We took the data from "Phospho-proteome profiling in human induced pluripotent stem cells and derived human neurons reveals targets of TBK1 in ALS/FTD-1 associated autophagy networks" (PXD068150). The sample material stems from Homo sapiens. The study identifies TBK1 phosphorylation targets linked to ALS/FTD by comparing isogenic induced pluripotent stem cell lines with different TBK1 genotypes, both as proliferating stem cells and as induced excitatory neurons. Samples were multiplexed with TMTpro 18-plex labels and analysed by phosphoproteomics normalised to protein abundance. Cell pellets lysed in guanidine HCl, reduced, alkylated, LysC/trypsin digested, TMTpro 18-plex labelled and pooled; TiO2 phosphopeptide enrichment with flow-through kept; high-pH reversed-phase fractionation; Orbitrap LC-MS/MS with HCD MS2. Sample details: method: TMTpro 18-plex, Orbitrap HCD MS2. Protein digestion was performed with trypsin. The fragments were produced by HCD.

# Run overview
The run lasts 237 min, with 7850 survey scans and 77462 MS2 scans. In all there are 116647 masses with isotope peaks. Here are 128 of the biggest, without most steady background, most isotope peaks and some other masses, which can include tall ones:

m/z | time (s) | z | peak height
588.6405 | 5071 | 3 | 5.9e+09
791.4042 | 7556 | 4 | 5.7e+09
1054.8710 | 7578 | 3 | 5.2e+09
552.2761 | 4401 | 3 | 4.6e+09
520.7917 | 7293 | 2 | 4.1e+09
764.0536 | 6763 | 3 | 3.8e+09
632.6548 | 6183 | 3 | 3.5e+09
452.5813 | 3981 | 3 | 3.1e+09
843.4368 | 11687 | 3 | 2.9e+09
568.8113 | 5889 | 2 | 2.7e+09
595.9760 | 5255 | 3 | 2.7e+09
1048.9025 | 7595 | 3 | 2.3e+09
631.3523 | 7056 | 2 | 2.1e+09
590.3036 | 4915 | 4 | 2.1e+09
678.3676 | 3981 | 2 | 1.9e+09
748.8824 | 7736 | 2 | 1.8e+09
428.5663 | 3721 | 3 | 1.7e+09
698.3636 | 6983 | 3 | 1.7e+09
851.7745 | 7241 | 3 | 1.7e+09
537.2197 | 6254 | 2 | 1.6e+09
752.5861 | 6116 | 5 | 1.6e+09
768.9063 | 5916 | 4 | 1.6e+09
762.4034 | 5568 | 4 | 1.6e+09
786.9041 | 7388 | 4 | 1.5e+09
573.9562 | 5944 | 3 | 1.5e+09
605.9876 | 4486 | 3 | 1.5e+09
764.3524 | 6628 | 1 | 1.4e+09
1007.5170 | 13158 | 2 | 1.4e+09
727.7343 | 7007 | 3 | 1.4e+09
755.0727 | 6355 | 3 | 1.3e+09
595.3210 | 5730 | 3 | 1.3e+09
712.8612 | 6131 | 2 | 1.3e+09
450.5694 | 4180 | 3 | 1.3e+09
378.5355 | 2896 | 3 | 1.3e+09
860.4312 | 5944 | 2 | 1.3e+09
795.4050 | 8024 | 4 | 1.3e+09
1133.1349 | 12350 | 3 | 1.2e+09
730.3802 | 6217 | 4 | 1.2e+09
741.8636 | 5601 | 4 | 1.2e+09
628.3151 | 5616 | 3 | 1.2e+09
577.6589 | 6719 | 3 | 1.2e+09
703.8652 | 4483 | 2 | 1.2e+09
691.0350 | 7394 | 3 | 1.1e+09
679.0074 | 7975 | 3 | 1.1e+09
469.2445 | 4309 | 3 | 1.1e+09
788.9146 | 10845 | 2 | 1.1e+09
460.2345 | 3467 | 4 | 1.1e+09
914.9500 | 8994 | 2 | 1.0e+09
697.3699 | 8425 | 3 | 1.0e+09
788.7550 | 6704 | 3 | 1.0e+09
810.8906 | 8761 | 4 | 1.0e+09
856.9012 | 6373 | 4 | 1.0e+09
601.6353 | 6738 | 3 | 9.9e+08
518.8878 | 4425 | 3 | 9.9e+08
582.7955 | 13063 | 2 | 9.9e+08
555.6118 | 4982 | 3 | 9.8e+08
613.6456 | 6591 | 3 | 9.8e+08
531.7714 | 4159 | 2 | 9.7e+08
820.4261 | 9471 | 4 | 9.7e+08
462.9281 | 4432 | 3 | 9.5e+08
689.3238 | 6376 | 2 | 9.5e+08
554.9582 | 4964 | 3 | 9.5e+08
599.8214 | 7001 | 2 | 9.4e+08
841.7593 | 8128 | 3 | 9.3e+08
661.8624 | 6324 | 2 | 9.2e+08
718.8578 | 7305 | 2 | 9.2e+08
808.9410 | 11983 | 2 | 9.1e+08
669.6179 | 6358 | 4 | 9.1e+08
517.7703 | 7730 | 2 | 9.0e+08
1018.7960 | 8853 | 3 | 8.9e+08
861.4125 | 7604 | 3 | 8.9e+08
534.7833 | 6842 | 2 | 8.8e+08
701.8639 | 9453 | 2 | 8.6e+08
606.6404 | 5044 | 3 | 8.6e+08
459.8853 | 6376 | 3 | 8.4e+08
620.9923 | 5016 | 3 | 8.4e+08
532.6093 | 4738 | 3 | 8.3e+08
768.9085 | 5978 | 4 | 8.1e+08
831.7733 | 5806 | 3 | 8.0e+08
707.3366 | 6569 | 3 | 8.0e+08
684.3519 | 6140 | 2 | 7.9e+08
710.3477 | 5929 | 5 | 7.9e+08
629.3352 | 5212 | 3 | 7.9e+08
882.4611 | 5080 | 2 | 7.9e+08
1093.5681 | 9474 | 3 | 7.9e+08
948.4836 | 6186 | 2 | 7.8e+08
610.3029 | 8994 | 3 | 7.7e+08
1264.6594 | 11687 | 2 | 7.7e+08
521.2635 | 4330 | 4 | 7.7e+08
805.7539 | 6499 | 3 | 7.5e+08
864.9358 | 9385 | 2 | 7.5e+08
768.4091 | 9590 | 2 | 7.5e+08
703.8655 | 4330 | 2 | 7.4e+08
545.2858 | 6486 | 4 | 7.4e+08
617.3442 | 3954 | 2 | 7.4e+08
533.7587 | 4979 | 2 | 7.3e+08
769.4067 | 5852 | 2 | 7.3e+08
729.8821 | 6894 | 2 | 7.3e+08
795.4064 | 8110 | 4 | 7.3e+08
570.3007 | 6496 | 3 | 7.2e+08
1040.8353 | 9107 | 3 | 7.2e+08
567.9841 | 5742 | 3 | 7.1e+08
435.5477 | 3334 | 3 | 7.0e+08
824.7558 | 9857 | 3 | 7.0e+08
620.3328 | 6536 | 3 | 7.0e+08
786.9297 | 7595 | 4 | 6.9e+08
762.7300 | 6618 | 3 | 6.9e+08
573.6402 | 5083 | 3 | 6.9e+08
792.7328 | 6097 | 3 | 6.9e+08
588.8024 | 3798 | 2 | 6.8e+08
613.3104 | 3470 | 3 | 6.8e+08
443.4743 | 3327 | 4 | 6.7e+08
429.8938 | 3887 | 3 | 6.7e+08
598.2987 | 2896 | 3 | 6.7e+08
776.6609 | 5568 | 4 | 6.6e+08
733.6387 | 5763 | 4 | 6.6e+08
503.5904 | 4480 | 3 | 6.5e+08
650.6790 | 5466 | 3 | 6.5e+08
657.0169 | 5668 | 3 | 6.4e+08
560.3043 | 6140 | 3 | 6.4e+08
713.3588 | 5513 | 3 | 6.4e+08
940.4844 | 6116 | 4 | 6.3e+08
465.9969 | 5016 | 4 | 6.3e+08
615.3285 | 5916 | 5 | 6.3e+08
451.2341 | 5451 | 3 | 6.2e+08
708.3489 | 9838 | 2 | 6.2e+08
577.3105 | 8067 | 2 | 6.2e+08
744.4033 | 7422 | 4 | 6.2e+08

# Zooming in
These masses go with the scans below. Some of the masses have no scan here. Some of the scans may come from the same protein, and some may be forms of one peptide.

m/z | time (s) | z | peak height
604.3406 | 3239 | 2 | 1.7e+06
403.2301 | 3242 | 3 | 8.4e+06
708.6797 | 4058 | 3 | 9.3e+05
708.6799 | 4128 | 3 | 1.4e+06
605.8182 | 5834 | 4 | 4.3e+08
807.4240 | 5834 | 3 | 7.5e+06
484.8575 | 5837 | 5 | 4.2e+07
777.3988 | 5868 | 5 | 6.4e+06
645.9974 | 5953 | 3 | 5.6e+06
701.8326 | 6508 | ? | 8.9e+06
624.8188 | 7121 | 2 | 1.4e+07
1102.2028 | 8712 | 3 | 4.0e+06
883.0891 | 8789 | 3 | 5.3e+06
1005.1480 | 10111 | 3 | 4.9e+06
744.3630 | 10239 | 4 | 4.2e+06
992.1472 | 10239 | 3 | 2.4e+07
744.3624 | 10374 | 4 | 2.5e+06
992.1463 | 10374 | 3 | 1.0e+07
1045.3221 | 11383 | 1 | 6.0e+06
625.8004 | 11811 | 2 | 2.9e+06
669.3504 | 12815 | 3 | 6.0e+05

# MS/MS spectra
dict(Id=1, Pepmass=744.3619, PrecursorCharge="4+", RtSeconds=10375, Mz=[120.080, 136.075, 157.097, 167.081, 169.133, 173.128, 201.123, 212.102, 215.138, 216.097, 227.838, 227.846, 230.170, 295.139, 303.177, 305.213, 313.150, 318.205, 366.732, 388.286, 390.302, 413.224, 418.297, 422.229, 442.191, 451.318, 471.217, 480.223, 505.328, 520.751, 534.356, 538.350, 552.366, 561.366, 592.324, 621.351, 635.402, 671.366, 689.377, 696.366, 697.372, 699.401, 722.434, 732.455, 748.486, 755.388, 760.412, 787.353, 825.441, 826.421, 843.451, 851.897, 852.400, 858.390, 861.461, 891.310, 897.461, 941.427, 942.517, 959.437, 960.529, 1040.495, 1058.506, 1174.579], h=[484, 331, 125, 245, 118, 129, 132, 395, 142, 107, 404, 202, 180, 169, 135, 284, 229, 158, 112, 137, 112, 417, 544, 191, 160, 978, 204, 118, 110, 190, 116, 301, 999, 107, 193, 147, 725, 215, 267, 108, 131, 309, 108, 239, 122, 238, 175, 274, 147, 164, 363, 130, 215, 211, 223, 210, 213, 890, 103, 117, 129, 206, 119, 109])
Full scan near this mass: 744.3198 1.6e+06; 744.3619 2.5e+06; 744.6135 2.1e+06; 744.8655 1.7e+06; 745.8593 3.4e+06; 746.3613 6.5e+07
Labelled peaks:
295.14	int(TPN-H2O)
305.21	tag ion
313.15	int(TPN)
390.30	a1
418.30	b1
442.19	int(PNTE)
451.32	y1
505.33	b2
534.36	y2-H2O
552.37	y2
635.40	y3-CH4SO
689.38	b4-H3PO4
699.40	y3
748.49	y4-CH4SO
760.41	b5-H3PO4
787.35	b4
851.90	y12 2+
852.40	y12 2+ isotope
858.39	b5
861.46	b6-H3PO4
941.43	b6-H2O
959.44	b6
960.53	b7-H3PO4
1040.50	b7-H2O
1058.51	b7
1174.58	y7
Possible sequences:
  [TMTpro]-LSS[Phospho]DATVLTPNTESSC[Carbamidomethyl]DLM[Oxidation]TK[TMTpro] (95%)
Source protein: AP-1 complex-associated regulatory protein (AP1AR, Q63HQ0)

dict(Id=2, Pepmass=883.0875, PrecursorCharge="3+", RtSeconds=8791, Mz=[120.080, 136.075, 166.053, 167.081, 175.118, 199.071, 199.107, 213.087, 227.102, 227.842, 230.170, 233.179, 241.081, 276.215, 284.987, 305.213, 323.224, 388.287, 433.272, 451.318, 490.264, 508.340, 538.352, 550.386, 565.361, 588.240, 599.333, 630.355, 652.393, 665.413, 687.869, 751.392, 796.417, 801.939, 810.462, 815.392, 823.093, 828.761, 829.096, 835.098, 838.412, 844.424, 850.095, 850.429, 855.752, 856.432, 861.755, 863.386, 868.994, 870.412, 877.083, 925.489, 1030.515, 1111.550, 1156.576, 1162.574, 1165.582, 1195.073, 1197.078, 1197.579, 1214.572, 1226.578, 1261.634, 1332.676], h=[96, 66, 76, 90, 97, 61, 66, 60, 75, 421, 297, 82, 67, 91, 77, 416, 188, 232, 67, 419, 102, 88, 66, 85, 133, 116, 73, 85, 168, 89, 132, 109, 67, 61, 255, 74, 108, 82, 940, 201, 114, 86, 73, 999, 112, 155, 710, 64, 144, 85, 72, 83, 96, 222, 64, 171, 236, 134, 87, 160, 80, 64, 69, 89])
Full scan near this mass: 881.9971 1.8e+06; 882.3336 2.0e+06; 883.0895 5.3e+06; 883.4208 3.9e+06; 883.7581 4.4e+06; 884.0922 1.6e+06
Labelled peaks:
120.08	immonium F
305.21	tag ion
451.32	y1
508.34	y2
565.36	y3
599.33	b7 2+
652.39	y4
751.39	b4-CH4SO
810.46	y6
815.39	b4
850.43	prec-H3PO4 3+
861.76	prec-CH4SO 3+
870.41	b13-H3PO4 2+
877.08	prec-H2O 3+
925.49	y7
1111.55	y9
1226.58	y10
Possible sequences:
  [TMTpro]-M[Oxidation]SFEILRGS[Phospho]DGEDSASGGK[TMTpro] (95%)
Source protein: Separin (ESPL1, Q14674)

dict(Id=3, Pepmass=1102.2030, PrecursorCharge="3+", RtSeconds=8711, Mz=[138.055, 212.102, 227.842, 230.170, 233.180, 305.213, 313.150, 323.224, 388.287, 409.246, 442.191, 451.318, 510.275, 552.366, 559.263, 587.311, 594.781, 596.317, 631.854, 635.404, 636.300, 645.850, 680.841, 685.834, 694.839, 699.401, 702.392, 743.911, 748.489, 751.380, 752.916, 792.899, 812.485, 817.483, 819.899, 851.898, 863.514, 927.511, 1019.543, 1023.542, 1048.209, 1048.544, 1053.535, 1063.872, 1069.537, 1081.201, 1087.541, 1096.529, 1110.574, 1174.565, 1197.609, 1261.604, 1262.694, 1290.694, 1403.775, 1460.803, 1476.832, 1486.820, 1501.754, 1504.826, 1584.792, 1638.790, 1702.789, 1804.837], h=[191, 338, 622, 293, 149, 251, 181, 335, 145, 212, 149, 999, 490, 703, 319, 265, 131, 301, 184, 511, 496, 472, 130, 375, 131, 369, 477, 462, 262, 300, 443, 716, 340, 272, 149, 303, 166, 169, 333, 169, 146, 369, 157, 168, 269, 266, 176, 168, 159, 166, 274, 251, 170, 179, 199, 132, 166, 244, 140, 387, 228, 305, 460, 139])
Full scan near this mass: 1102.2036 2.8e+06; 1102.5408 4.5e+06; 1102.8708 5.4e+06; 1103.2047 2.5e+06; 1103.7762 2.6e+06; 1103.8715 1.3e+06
Labelled peaks:
212.10	int(PN)
305.21	tag ion
313.15	int(TPN)
409.25	b5-H3PO4 2+
442.19	int(PNTE)
451.32	y1
510.28	b7-H3PO4 2+
552.37	y2
559.26	b7 2+
594.78	b8 2+
596.32	b9-H3PO4 2+
635.40	y3-CH4SO
636.30	b9-H2O 2+
645.85	b10-H3PO4 2+
685.83	b10-H2O 2+
694.84	b10 2+
699.40	y3
702.39	b11-H3PO4 2+
748.49	y4-CH4SO
751.38	b11 2+
752.92	b12-H3PO4 2+
792.90	b12-H2O 2+
812.49	y4
817.48	b5-H3PO4
819.90	y12-CH4SO 2+
851.90	y12 2+
863.51	y5-CH4SO
927.51	y5
1019.54	b7-H3PO4
1023.54	y6-CH4SO
1069.54	prec-H3PO4 3+
1087.54	y6
1096.53	prec-NH3 3+
1110.57	y7-CH4SO
1174.57	y7
1197.61	y8-CH4SO
1261.60	y8
1290.69	b10-H3PO4
1403.78	b11-H3PO4
1501.75	b11
1504.83	b12-H3PO4
1584.79	b12-H2O
1638.79	y12-CH4SO
1702.79	y12
Possible sequences:
  [TMTpro]-SSRLS[Phospho]SDATVLTPNTESSC[Carbamidomethyl]DLM[Oxidation]TK[TMTpro] (45%)
  [TMTpro]-SS[Phospho]RLSSDATVLTPNTESSC[Carbamidomethyl]DLM[Oxidation]TK[TMTpro] (35%)
  [TMTpro]-S[Phospho]SRLSSDATVLTPNTESSC[Carbamidomethyl]DLM[Oxidation]TK[TMTpro] (20%)
The fragments leave the site open.
Source protein: AP-1 complex-associated regulatory protein (AP1AR, Q63HQ0)

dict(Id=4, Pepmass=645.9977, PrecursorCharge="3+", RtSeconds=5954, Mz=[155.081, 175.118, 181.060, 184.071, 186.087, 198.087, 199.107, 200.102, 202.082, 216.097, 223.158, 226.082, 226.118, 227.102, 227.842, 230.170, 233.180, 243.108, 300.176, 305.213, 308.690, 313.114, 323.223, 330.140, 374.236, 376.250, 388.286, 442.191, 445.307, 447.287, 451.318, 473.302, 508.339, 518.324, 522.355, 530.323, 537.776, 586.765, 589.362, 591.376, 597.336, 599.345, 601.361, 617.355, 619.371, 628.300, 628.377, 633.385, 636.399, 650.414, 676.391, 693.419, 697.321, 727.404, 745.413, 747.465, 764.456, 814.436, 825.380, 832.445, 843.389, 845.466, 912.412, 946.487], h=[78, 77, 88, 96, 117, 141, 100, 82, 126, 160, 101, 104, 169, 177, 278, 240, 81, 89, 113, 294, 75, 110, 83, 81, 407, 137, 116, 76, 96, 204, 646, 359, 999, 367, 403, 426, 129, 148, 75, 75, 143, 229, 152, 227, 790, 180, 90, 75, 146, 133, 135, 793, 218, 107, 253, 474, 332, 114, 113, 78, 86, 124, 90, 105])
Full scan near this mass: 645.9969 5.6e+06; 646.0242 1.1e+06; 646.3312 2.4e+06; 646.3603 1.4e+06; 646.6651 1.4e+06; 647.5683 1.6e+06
Labelled peaks:
184.07	int(SN-H2O)
186.09	int(GQ)
198.09	int(SQ-H2O)
200.10	int(QA)
202.08	int(SN)
216.10	int(SQ)
243.11	int(NQ)
305.21	tag ion
330.14	int(QSN)
451.32	y1
473.30	b2-H3PO4
508.34	y2
530.32	b3-H3PO4
617.36	b4-H3PO4
619.37	y3-NH3
628.30	b3
636.40	y3
676.39	y4-NH3
693.42	y4
697.32	b4-H2O
745.41	b5-H3PO4
764.46	y5
825.38	b5-H2O
832.45	b6-H3PO4
843.39	b5
912.41	b6-H2O
946.49	b7-H3PO4
Possible sequences:
  [TMTpro]-S[Phospho]VGSQSNQAGQGK[TMTpro] (99%)
Source protein: Histone lysine demethylase PHF8 (PHF8, Q9UPP1)

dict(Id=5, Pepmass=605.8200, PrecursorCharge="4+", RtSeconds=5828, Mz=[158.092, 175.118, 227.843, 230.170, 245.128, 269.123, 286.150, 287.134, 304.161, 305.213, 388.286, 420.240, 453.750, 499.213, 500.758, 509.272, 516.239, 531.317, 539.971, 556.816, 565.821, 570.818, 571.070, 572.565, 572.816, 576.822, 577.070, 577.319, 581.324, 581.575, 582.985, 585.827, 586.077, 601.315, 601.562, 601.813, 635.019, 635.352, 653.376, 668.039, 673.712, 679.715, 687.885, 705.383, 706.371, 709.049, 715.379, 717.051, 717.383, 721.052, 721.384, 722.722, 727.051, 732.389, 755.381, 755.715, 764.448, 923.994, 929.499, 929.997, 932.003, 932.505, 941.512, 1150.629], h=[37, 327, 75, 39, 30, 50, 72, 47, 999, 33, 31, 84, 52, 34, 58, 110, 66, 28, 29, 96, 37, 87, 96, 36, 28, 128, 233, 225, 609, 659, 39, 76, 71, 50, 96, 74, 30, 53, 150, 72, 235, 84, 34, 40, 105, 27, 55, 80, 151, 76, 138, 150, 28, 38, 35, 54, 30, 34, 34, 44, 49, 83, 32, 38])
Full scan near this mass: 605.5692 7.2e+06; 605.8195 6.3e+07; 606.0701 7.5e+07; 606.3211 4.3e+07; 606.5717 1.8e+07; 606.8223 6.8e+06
Labelled peaks:
158.09	y1-NH3
175.12	y1
245.13	int(PF)
286.15	y2-H2O
287.13	y2-NH3
304.16	y2
305.21	tag ion
420.24	b1
499.21	y4-NH3
509.27	b6-H3PO4 2+
516.24	y4
531.32	y6 2+
581.32	prec-H3PO4 4+
581.58	prec-H3PO4 4+ isotope
601.32	prec-H2O 4+
601.56	prec-NH3 4+
601.81	prec-NH3 4+ isotope
653.38	y8 2+
705.38	b3
706.37	b12 3+
Possible sequences:
  [TMTpro]-DRESRS[Phospho]PFLK[TMTpro]PDER (95%)
Source protein: Splicing factor, arginine/serine-rich 19 (SCAF1, Q9H7N4)

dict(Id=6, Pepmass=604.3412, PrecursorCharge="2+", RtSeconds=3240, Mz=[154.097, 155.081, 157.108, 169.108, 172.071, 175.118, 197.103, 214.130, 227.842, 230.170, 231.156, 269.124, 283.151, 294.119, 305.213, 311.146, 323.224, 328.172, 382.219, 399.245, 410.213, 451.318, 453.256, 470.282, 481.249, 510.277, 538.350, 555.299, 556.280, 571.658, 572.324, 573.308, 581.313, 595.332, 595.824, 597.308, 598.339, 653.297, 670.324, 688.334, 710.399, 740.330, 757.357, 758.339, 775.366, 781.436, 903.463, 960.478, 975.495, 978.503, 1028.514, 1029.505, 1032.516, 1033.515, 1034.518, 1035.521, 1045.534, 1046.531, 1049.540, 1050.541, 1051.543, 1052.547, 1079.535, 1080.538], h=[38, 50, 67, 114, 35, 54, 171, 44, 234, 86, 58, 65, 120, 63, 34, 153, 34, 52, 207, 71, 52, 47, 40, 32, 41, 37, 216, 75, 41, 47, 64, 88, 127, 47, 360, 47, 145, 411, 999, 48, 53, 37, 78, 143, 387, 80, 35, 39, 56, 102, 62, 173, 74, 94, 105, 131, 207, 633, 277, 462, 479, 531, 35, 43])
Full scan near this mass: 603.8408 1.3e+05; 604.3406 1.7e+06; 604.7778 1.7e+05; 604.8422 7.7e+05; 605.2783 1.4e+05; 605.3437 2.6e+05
Labelled peaks:
197.10	b2-NH3
214.13	b2
305.21	tag ion
311.15	b3-NH3
328.17	b3
382.22	y5-H2O 2+
410.21	b4-NH3
451.32	y1
481.25	b5-NH3
538.35	y2
555.30	b6
595.33	prec-H2O 2+
595.82	prec-NH3 2+
653.30	b7-NH3
670.32	b7
710.40	y4
740.33	b8-NH3
757.36	b8
781.44	y5
Possible sequences:
  RGNVAGDSK[TMTpro] (99%)
Source protein: Elongation factor 1-alpha 1 (EEF1A1, P68104) (or a close relative)

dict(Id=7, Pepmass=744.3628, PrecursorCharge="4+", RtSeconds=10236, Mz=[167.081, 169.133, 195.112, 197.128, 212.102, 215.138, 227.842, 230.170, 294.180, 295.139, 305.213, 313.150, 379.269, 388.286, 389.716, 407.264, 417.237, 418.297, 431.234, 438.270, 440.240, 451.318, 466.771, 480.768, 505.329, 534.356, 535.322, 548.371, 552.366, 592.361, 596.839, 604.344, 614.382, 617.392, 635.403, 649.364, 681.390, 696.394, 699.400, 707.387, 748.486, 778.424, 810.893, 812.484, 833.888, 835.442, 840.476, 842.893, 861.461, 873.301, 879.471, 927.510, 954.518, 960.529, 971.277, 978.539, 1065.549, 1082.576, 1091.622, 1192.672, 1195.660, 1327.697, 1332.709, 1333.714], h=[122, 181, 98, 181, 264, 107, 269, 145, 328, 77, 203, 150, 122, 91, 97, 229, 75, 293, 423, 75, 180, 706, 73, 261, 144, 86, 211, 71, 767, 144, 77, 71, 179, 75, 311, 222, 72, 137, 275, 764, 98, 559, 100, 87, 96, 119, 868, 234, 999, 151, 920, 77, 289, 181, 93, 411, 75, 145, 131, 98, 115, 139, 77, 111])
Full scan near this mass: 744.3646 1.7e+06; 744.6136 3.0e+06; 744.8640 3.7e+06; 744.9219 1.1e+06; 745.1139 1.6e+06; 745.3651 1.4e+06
Labelled peaks:
197.13	int(LT-H2O)
212.10	int(PN)
215.14	int(LT)
295.14	int(TPN-H2O)
305.21	tag ion
313.15	int(TPN)
418.30	b1
451.32	y1
505.33	b2
534.36	y2-H2O
552.37	y2
592.36	b3
635.40	y3-CH4SO
681.39	y3-H2O
699.40	y3
707.39	b4
748.49	y4-CH4SO
778.42	b5
812.48	y4
842.89	y12-H3PO4 2+
861.46	b6-H2O
879.47	b6
927.51	y5
960.53	b7-H2O
978.54	b7
1091.62	b8
1192.67	b9
Possible sequences:
  [TMTpro]-LSSDATVLTPNTES[Phospho]SC[Carbamidomethyl]DLM[Oxidation]TK[TMTpro] (40%)
  [TMTpro]-LSSDATVLTPNTESS[Phospho]C[Carbamidomethyl]DLM[Oxidation]TK[TMTpro] (35%)
  [TMTpro]-LSSDATVLTPNT[Phospho]ESSC[Carbamidomethyl]DLM[Oxidation]TK[TMTpro] (25%)
The fragments leave the site open.
Source protein: AP-1 complex-associated regulatory protein (AP1AR, Q63HQ0)

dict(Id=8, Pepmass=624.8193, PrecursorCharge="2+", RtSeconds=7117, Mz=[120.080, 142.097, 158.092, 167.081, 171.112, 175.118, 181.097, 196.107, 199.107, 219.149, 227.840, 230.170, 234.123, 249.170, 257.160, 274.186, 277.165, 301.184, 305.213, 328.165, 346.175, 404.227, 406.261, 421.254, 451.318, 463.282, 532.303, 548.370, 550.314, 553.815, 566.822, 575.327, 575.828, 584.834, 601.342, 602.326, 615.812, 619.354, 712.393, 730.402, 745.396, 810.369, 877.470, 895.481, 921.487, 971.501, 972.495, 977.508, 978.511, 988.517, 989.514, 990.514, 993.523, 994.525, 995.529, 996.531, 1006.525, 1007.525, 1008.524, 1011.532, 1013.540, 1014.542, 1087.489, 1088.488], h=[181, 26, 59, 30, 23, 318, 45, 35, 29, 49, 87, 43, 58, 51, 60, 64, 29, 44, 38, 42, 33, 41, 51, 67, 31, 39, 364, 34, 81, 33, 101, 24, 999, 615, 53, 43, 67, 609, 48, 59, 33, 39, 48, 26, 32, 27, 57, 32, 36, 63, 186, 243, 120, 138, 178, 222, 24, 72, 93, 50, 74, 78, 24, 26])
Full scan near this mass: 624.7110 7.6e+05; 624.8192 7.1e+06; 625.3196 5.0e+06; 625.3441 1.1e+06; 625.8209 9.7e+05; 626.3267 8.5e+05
Labelled peaks:
120.08	immonium F
158.09	y1-NH3
171.11	int(PT-CO)
175.12	y1
181.10	int(PT-H2O)
199.11	int(PT)
257.16	y2-NH3
274.19	y2
305.21	tag ion
328.17	int(PTF-H2O)
346.18	int(PTF)
404.23	y3-NH3
406.26	b1
421.25	y3
463.28	b2
532.30	b3-H3PO4
575.83	prec-H3PO4 2+
601.34	y5-H2O
602.33	y5-NH3
615.81	prec-H2O 2+
619.35	y5
730.40	b5-H3PO4
745.40	y7-H3PO4
810.37	b5-H2O
877.47	b6-H3PO4
Possible sequences:
  [TMTpro]-TGS[Phospho]PTFVR (99%)
Source protein: Histone lysine demethylase PHF8 (PHF8, Q9UPP1)

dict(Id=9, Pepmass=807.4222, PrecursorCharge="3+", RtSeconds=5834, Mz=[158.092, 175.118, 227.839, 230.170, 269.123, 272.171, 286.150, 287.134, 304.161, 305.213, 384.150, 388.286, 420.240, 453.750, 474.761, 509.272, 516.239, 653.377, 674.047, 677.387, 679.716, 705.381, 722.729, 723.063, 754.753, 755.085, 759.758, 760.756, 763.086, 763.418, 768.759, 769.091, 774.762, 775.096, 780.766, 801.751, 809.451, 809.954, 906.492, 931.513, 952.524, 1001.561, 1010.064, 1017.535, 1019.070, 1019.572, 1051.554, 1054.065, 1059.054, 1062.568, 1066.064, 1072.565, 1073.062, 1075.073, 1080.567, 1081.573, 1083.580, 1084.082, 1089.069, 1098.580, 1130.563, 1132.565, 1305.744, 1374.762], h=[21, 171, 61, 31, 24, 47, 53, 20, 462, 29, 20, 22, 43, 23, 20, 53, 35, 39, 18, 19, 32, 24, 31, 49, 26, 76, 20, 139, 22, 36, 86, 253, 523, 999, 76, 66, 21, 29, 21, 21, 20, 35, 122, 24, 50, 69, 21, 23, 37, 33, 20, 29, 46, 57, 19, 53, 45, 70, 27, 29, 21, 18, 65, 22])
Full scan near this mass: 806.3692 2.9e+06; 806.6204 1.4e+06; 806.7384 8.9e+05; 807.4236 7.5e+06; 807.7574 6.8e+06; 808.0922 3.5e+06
The same neutral mass as scan 5, in a different charge state and at about the same time. Shared peaks include scan 5's b1, b3, y1, y2, y4 and y8 2+.
Labelled peaks:
158.09	y1-NH3
175.12	y1
286.15	y2-H2O
287.13	y2-NH3
304.16	y2
305.21	tag ion
420.24	b1
474.76	b5 2+
509.27	b6-H3PO4 2+
516.24	y4
653.38	y8 2+
677.39	a3
705.38	b3
774.76	prec-H3PO4 3+
775.10	prec-H3PO4 3+ isotope
801.75	prec-NH3 3+
809.45	y11-H3PO4 2+
809.95	y11-H3PO4 2+ isotope
931.51	y5-NH3
1010.06	b12-H3PO4 2+
1017.54	b6-H3PO4
1059.05	b12 2+
1305.74	y8
Possible sequences:
  [TMTpro]-DRESRS[Phospho]PFLK[TMTpro]PDER (99%)
Source protein: Splicing factor, arginine/serine-rich 19 (SCAF1, Q9H7N4)

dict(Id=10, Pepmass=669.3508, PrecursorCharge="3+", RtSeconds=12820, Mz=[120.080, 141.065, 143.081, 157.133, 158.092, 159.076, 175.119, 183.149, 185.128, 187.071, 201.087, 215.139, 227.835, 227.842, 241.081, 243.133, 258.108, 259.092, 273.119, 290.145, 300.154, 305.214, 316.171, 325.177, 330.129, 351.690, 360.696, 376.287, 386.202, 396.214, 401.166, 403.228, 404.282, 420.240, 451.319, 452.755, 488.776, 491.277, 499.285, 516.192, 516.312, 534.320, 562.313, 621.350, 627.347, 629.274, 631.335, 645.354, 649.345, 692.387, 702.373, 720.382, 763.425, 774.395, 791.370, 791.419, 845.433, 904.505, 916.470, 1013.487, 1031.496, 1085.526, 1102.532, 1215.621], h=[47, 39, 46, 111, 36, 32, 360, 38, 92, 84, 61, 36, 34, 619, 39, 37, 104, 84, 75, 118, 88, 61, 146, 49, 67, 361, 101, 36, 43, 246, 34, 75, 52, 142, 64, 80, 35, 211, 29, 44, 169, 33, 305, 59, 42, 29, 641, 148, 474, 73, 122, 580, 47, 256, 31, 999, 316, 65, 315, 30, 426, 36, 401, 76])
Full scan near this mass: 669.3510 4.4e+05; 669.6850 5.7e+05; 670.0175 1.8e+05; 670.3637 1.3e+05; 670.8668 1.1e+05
Labelled peaks:
141.07	int(AS-H2O)
143.08	int(AA)
157.13	int(AL-CO)
158.09	y1-NH3
159.08	int(AS)
175.12	y1
185.13	int(AL)
187.07	int(AD)
201.09	int(AE)
215.14	int(EL-CO)
241.08	int(EE-H2O)
243.13	int(EL)
258.11	int(ADA)
259.09	int(EE)
273.12	y2-NH3
290.15	y2
300.15	int(LAD)
305.21	tag ion
330.13	int(AEE)
386.20	y3-NH3
401.17	int(AAEE)
403.23	y3
420.24	b1
491.28	b2
499.29	y4-NH3
516.31	y4
534.32	a3
562.31	b3
621.35	a4
627.35	y5-H2O
631.34	b4-H2O
645.35	y5
649.35	b4
692.39	a5
702.37	b5-H2O
720.38	b5
763.43	a6
774.40	y6
791.42	b6
845.43	y7
904.51	b7
916.47	y8
1013.49	y9-H2O
1031.50	y9
1102.53	y10
1215.62	y11
Possible sequences:
  [TMTpro]-DAASAALADAAEELLDR (99%)
Source protein: Glutamate-rich protein 1 (ERICH1, Q86X53)

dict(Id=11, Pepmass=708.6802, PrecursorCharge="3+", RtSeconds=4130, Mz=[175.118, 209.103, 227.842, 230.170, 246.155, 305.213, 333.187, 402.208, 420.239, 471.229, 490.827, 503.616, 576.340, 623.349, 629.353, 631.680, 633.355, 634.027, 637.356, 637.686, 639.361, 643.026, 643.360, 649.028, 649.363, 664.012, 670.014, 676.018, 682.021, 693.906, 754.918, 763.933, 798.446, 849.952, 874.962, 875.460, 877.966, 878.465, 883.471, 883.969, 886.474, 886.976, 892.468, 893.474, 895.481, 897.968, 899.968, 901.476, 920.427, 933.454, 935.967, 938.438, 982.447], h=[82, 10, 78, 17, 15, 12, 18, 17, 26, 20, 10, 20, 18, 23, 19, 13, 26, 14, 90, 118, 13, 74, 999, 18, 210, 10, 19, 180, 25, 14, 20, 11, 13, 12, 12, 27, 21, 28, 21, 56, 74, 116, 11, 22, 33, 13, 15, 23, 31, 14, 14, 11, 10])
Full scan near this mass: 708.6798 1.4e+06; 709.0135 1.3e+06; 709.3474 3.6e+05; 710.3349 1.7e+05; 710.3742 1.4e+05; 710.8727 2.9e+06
Labelled peaks:
175.12	y1
246.16	y2
305.21	tag ion
333.19	y3
402.21	y4-H3PO4
420.24	b1
576.34	b2
676.02	prec-H3PO4 3+
693.91	b7 2+
763.93	b9-H3PO4 2+
Possible sequences:
  [TMTpro]-DRK[TMTpro]PGSHAS[Phospho]S[Phospho]SAR (75%)
  [TMTpro]-DRK[TMTpro]PGSHAS[Phospho]SS[Phospho]AR (5%)
The fragments leave the site open.
Source protein: Splicing factor, arginine/serine-rich 19 (SCAF1, Q9H7N4)

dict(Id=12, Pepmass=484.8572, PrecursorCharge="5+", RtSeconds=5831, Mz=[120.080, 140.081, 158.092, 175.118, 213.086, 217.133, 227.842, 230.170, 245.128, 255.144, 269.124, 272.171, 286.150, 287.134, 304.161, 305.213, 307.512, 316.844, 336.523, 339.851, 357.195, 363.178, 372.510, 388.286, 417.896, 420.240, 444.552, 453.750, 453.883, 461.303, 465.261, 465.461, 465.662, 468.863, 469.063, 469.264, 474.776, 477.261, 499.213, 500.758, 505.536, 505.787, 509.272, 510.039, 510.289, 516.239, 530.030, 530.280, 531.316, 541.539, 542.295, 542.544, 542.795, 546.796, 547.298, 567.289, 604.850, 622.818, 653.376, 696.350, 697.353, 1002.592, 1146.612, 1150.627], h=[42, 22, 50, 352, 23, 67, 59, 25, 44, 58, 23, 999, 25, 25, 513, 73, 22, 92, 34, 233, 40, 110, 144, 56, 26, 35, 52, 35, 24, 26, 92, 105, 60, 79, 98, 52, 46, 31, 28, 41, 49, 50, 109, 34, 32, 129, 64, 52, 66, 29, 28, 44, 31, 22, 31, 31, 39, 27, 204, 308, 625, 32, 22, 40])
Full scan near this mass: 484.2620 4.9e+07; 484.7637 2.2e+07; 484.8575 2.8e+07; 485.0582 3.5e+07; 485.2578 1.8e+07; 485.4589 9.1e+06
The same neutral mass as scan 5, at another charge and at about the same time. Shared peaks include scan 5's b1, y1, y2, y4, y6 2+ and y8 2+.
Labelled peaks:
120.08	immonium F
158.09	y1-NH3
175.12	y1
286.15	y2-H2O
287.13	y2-NH3
304.16	y2
305.21	tag ion
316.84	b5 3+
372.51	b6 3+
420.24	b1
453.88	b8 3+
465.26	prec-H3PO4 5+
465.46	prec-H3PO4 5+ isotope
465.66	prec-H3PO4 5+ 2nd isotope
474.78	y5 2+
499.21	y4-NH3
509.27	b6-H3PO4 2+
516.24	y4
531.32	y6 2+
604.85	y7 2+
653.38	y8 2+
1002.59	int(PFLK[TMTpro]PD)
Possible sequences:
  [TMTpro]-DRESRS[Phospho]PFLK[TMTpro]PDER (90%)
  [TMTpro]-DRES[Phospho]RSPFLK[TMTpro]PDER (10%)
The fragments leave the site open.
Source protein: Splicing factor, arginine/serine-rich 19 (SCAF1, Q9H7N4)

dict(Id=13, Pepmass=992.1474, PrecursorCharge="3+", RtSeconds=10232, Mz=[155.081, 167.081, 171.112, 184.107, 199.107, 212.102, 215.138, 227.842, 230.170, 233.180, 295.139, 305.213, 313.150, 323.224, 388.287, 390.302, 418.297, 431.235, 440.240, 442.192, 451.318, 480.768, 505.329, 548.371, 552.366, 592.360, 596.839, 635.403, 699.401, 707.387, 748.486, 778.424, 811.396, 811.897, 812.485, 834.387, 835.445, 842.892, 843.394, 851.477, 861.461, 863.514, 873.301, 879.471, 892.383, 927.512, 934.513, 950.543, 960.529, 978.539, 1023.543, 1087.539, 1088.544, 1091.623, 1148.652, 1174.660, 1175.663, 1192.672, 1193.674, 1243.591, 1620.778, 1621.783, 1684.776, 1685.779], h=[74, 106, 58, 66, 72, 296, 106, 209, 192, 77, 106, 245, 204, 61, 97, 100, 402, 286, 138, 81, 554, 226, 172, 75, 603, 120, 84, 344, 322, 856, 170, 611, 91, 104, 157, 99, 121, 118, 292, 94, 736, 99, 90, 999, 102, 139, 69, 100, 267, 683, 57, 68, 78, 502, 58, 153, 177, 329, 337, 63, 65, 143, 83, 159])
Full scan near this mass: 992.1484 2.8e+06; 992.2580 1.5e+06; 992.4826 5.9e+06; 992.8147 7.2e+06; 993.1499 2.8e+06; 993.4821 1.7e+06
Labelled peaks:
171.11	int(TP-CO)
184.11	int(PN-CO)
199.11	int(TP)
212.10	int(PN)
215.14	int(LT)
295.14	int(TPN-H2O)
305.21	tag ion
313.15	int(TPN)
390.30	a1
418.30	b1
442.19	int(PNTE)
451.32	y1
505.33	b2
552.37	y2
592.36	b3
635.40	y3-CH4SO
699.40	y3
707.39	b4
748.49	y4-CH4SO
778.42	b5
812.49	y4
842.89	y12-H3PO4 2+
851.48	a6
861.46	b6-H2O
863.51	y5-CH4SO
879.47	b6
927.51	y5
950.54	a7
960.53	b7-H2O
978.54	b7
1023.54	y6-CH4SO
1087.54	y6
1088.54	y6 isotope
1091.62	b8
1174.66	b9-H2O
1175.66	b9-H2O isotope
1192.67	b9
1193.67	b9 isotope
1243.59	y8-H3PO4
1684.78	y12-H3PO4
1685.78	y12-H3PO4 isotope
Possible sequences:
  [TMTpro]-LSSDATVLTPNTESS[Phospho]C[Carbamidomethyl]DLM[Oxidation]TK[TMTpro] (45%)
  [TMTpro]-LSSDATVLTPNTES[Phospho]SC[Carbamidomethyl]DLM[Oxidation]TK[TMTpro] (45%)
  [TMTpro]-LSSDATVLTPNT[Phospho]ESSC[Carbamidomethyl]DLM[Oxidation]TK[TMTpro] (5%)
The fragments leave the site open.
Source protein: AP-1 complex-associated regulatory protein (AP1AR, Q63HQ0)

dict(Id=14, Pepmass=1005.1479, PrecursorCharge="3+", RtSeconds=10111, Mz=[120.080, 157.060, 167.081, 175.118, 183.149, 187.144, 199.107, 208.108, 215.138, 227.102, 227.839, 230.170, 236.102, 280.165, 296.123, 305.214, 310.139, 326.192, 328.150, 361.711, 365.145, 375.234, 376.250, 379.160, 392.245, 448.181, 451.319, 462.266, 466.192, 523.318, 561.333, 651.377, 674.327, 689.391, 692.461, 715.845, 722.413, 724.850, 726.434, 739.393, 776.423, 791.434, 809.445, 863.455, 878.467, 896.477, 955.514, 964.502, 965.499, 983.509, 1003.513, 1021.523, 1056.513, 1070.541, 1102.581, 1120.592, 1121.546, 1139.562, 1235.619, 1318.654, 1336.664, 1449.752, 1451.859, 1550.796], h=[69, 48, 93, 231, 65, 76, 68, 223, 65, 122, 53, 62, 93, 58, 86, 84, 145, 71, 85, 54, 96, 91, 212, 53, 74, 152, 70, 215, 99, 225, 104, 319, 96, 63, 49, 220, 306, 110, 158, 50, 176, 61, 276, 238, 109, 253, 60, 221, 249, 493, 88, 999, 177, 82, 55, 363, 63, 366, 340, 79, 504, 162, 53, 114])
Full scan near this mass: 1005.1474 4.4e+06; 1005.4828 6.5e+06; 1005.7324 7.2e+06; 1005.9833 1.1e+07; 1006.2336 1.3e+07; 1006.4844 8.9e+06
Labelled peaks:
120.08	immonium F
175.12	y1
187.14	int(TL-CO)
199.11	int(PE-CO)
215.14	int(TL)
227.10	int(PE)
305.21	tag ion
310.14	int(PET-H2O)
328.15	int(PET)
375.23	y3
376.25	b1
462.27	y4
523.32	b2
561.33	y5
651.38	b3
689.39	y6
722.41	b4
776.42	y7
791.43	b5-H2O
809.45	b5
863.46	y8
878.47	b6-H2O
896.48	b6
955.51	a7
964.50	y9
965.50	b7-H2O
983.51	b7
1003.51	y10-H2O
1021.52	y10
1070.54	b8
1102.58	y11-H2O
1120.59	y11
1139.56	b9-H3PO4
1235.62	y12
1318.65	y13-H2O
1336.66	y13
1449.75	y14
1550.80	y15
Possible sequences:
  [TMTpro]-AFQASSSSS[Phospho]PETLTDVGTSSQVSSLR (98%)
Source protein: Protein FAM221A (FAM221A, A4D161)

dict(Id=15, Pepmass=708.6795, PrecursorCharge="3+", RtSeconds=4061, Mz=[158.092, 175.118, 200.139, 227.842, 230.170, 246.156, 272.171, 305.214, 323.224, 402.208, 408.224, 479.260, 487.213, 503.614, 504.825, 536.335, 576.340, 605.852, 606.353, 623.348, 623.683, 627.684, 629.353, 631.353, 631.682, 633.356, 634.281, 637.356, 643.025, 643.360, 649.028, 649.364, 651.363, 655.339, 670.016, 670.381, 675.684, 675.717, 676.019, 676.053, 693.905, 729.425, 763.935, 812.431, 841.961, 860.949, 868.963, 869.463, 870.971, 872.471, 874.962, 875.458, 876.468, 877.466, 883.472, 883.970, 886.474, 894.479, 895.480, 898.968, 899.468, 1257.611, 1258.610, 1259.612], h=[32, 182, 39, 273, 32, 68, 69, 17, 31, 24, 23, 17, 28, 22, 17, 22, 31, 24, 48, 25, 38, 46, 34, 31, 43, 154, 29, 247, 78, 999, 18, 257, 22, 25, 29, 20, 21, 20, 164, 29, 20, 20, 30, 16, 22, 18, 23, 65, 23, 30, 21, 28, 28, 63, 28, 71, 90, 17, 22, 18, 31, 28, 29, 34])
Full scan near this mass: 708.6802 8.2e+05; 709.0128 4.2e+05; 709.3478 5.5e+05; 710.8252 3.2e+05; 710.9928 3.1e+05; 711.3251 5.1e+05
Labelled peaks:
158.09	y1-NH3
175.12	y1
246.16	y2
305.21	tag ion
402.21	y4-H3PO4
504.83	b3 2+
576.34	b2
676.02	prec-H3PO4 3+
693.91	b7 2+
729.43	b8 2+
763.94	b9-H3PO4 2+
Possible sequences:
  [TMTpro]-DRK[TMTpro]PGSHAS[Phospho]S[Phospho]SAR (75%)
  [TMTpro]-DRK[TMTpro]PGSHAS[Phospho]SS[Phospho]AR (10%)
The fragments leave the site open.
Source protein: Splicing factor, arginine/serine-rich 19 (SCAF1, Q9H7N4)

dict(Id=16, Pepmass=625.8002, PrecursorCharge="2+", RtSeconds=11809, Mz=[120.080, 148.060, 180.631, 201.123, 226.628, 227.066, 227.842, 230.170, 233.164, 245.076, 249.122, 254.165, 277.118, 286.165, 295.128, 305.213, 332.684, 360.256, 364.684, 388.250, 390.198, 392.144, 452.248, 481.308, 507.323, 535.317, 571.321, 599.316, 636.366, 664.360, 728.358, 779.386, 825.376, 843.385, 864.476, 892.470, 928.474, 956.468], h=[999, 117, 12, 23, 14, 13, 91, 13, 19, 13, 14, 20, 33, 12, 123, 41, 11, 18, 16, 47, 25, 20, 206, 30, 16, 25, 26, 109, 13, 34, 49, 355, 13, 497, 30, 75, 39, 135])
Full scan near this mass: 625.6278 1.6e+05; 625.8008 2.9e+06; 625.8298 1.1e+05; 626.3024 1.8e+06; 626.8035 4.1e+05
Labelled peaks:
120.08	immonium F
148.06	y1
227.07	int(ED-H2O)
245.08	int(ED)
277.12	y2-H2O
295.13	y2
305.21	tag ion
390.20	y3-H2O
392.14	int(FED)
452.25	b1
535.32	b2-CH4SO
571.32	a2
599.32	b2
664.36	b3-CH4SO
728.36	b3
779.39	b4-CH4SO
825.38	b4-H2O
843.39	b4
892.47	b5-CH4SO
928.47	a5
956.47	b5
Possible sequences:
  [TMTpro]-M[Oxidation]FEDLFE (99%)
Source protein: General transcription factor IIE subunit 1 (GTF2E1, P29083)

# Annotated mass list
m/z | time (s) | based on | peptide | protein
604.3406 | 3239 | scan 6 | RGNVAGDSK[TMTpro] | EEF1A1 (or a close relative)
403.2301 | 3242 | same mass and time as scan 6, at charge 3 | RGNVAGDSK[TMTpro] | EEF1A1 (or a close relative)
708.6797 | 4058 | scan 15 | [TMTpro]-DRK[TMTpro]PGSHAS[Phospho]S[Phospho]SAR (site uncertain) | SCAF1
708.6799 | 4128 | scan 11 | [TMTpro]-DRK[TMTpro]PGSHAS[Phospho]S[Phospho]SAR (site uncertain) | SCAF1
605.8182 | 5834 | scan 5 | [TMTpro]-DRESRS[Phospho]PFLK[TMTpro]PDER | SCAF1
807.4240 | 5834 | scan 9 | [TMTpro]-DRESRS[Phospho]PFLK[TMTpro]PDER | SCAF1
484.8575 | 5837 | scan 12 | [TMTpro]-DRESRS[Phospho]PFLK[TMTpro]PDER (site uncertain) | SCAF1
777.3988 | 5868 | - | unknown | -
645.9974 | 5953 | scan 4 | [TMTpro]-S[Phospho]VGSQSNQAGQGK[TMTpro] | PHF8
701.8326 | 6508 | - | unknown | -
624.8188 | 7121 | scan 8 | [TMTpro]-TGS[Phospho]PTFVR | PHF8
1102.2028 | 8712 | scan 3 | [TMTpro]-SSRLS[Phospho]SDATVLTPNTESSC[Carbamidomethyl]DLM[Oxidation]TK[TMTpro] (site uncertain) | AP1AR
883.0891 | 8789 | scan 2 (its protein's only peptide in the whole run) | [TMTpro]-M[Oxidation]SFEILRGS[Phospho]DGEDSASGGK[TMTpro] | ESPL1 (rests on one peptide)
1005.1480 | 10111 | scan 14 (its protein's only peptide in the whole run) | [TMTpro]-AFQASSSSS[Phospho]PETLTDVGTSSQVSSLR | FAM221A (rests on one peptide)
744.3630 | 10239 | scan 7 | [TMTpro]-LSSDATVLTPNTES[Phospho]SC[Carbamidomethyl]DLM[Oxidation]TK[TMTpro] (site uncertain) | AP1AR
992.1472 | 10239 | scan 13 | [TMTpro]-LSSDATVLTPNTESS[Phospho]C[Carbamidomethyl]DLM[Oxidation]TK[TMTpro] (site uncertain) | AP1AR
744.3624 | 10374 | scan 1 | [TMTpro]-LSS[Phospho]DATVLTPNTESSC[Carbamidomethyl]DLM[Oxidation]TK[TMTpro] | AP1AR
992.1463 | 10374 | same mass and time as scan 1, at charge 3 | [TMTpro]-LSS[Phospho]DATVLTPNTESSC[Carbamidomethyl]DLM[Oxidation]TK[TMTpro] | AP1AR
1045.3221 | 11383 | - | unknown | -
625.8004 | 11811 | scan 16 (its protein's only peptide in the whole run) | [TMTpro]-M[Oxidation]FEDLFE | GTF2E1 (rests on one peptide)
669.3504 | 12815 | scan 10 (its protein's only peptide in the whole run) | [TMTpro]-DAASAALADAAEELLDR | ERICH1 (rests on one peptide)

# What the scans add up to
- Scans 1, 3, 7 and 13: 2 peptides of AP-1 complex-associated regulatory protein (AP1AR, Q63HQ0). These scans cover residues 170-193 of its 302 residues.
- Scans 4 and 8: 2 peptides of Histone lysine demethylase PHF8 (PHF8, Q9UPP1). These scans cover residues 118-125 and 1021-1033 of its 1060 residues.
- Scans 5, 9, 11, 12 and 15: 2 peptides of Splicing factor, arginine/serine-rich 19 (SCAF1, Q9H7N4). These scans cover residues 559-571 and 869-882 of its 1312 residues.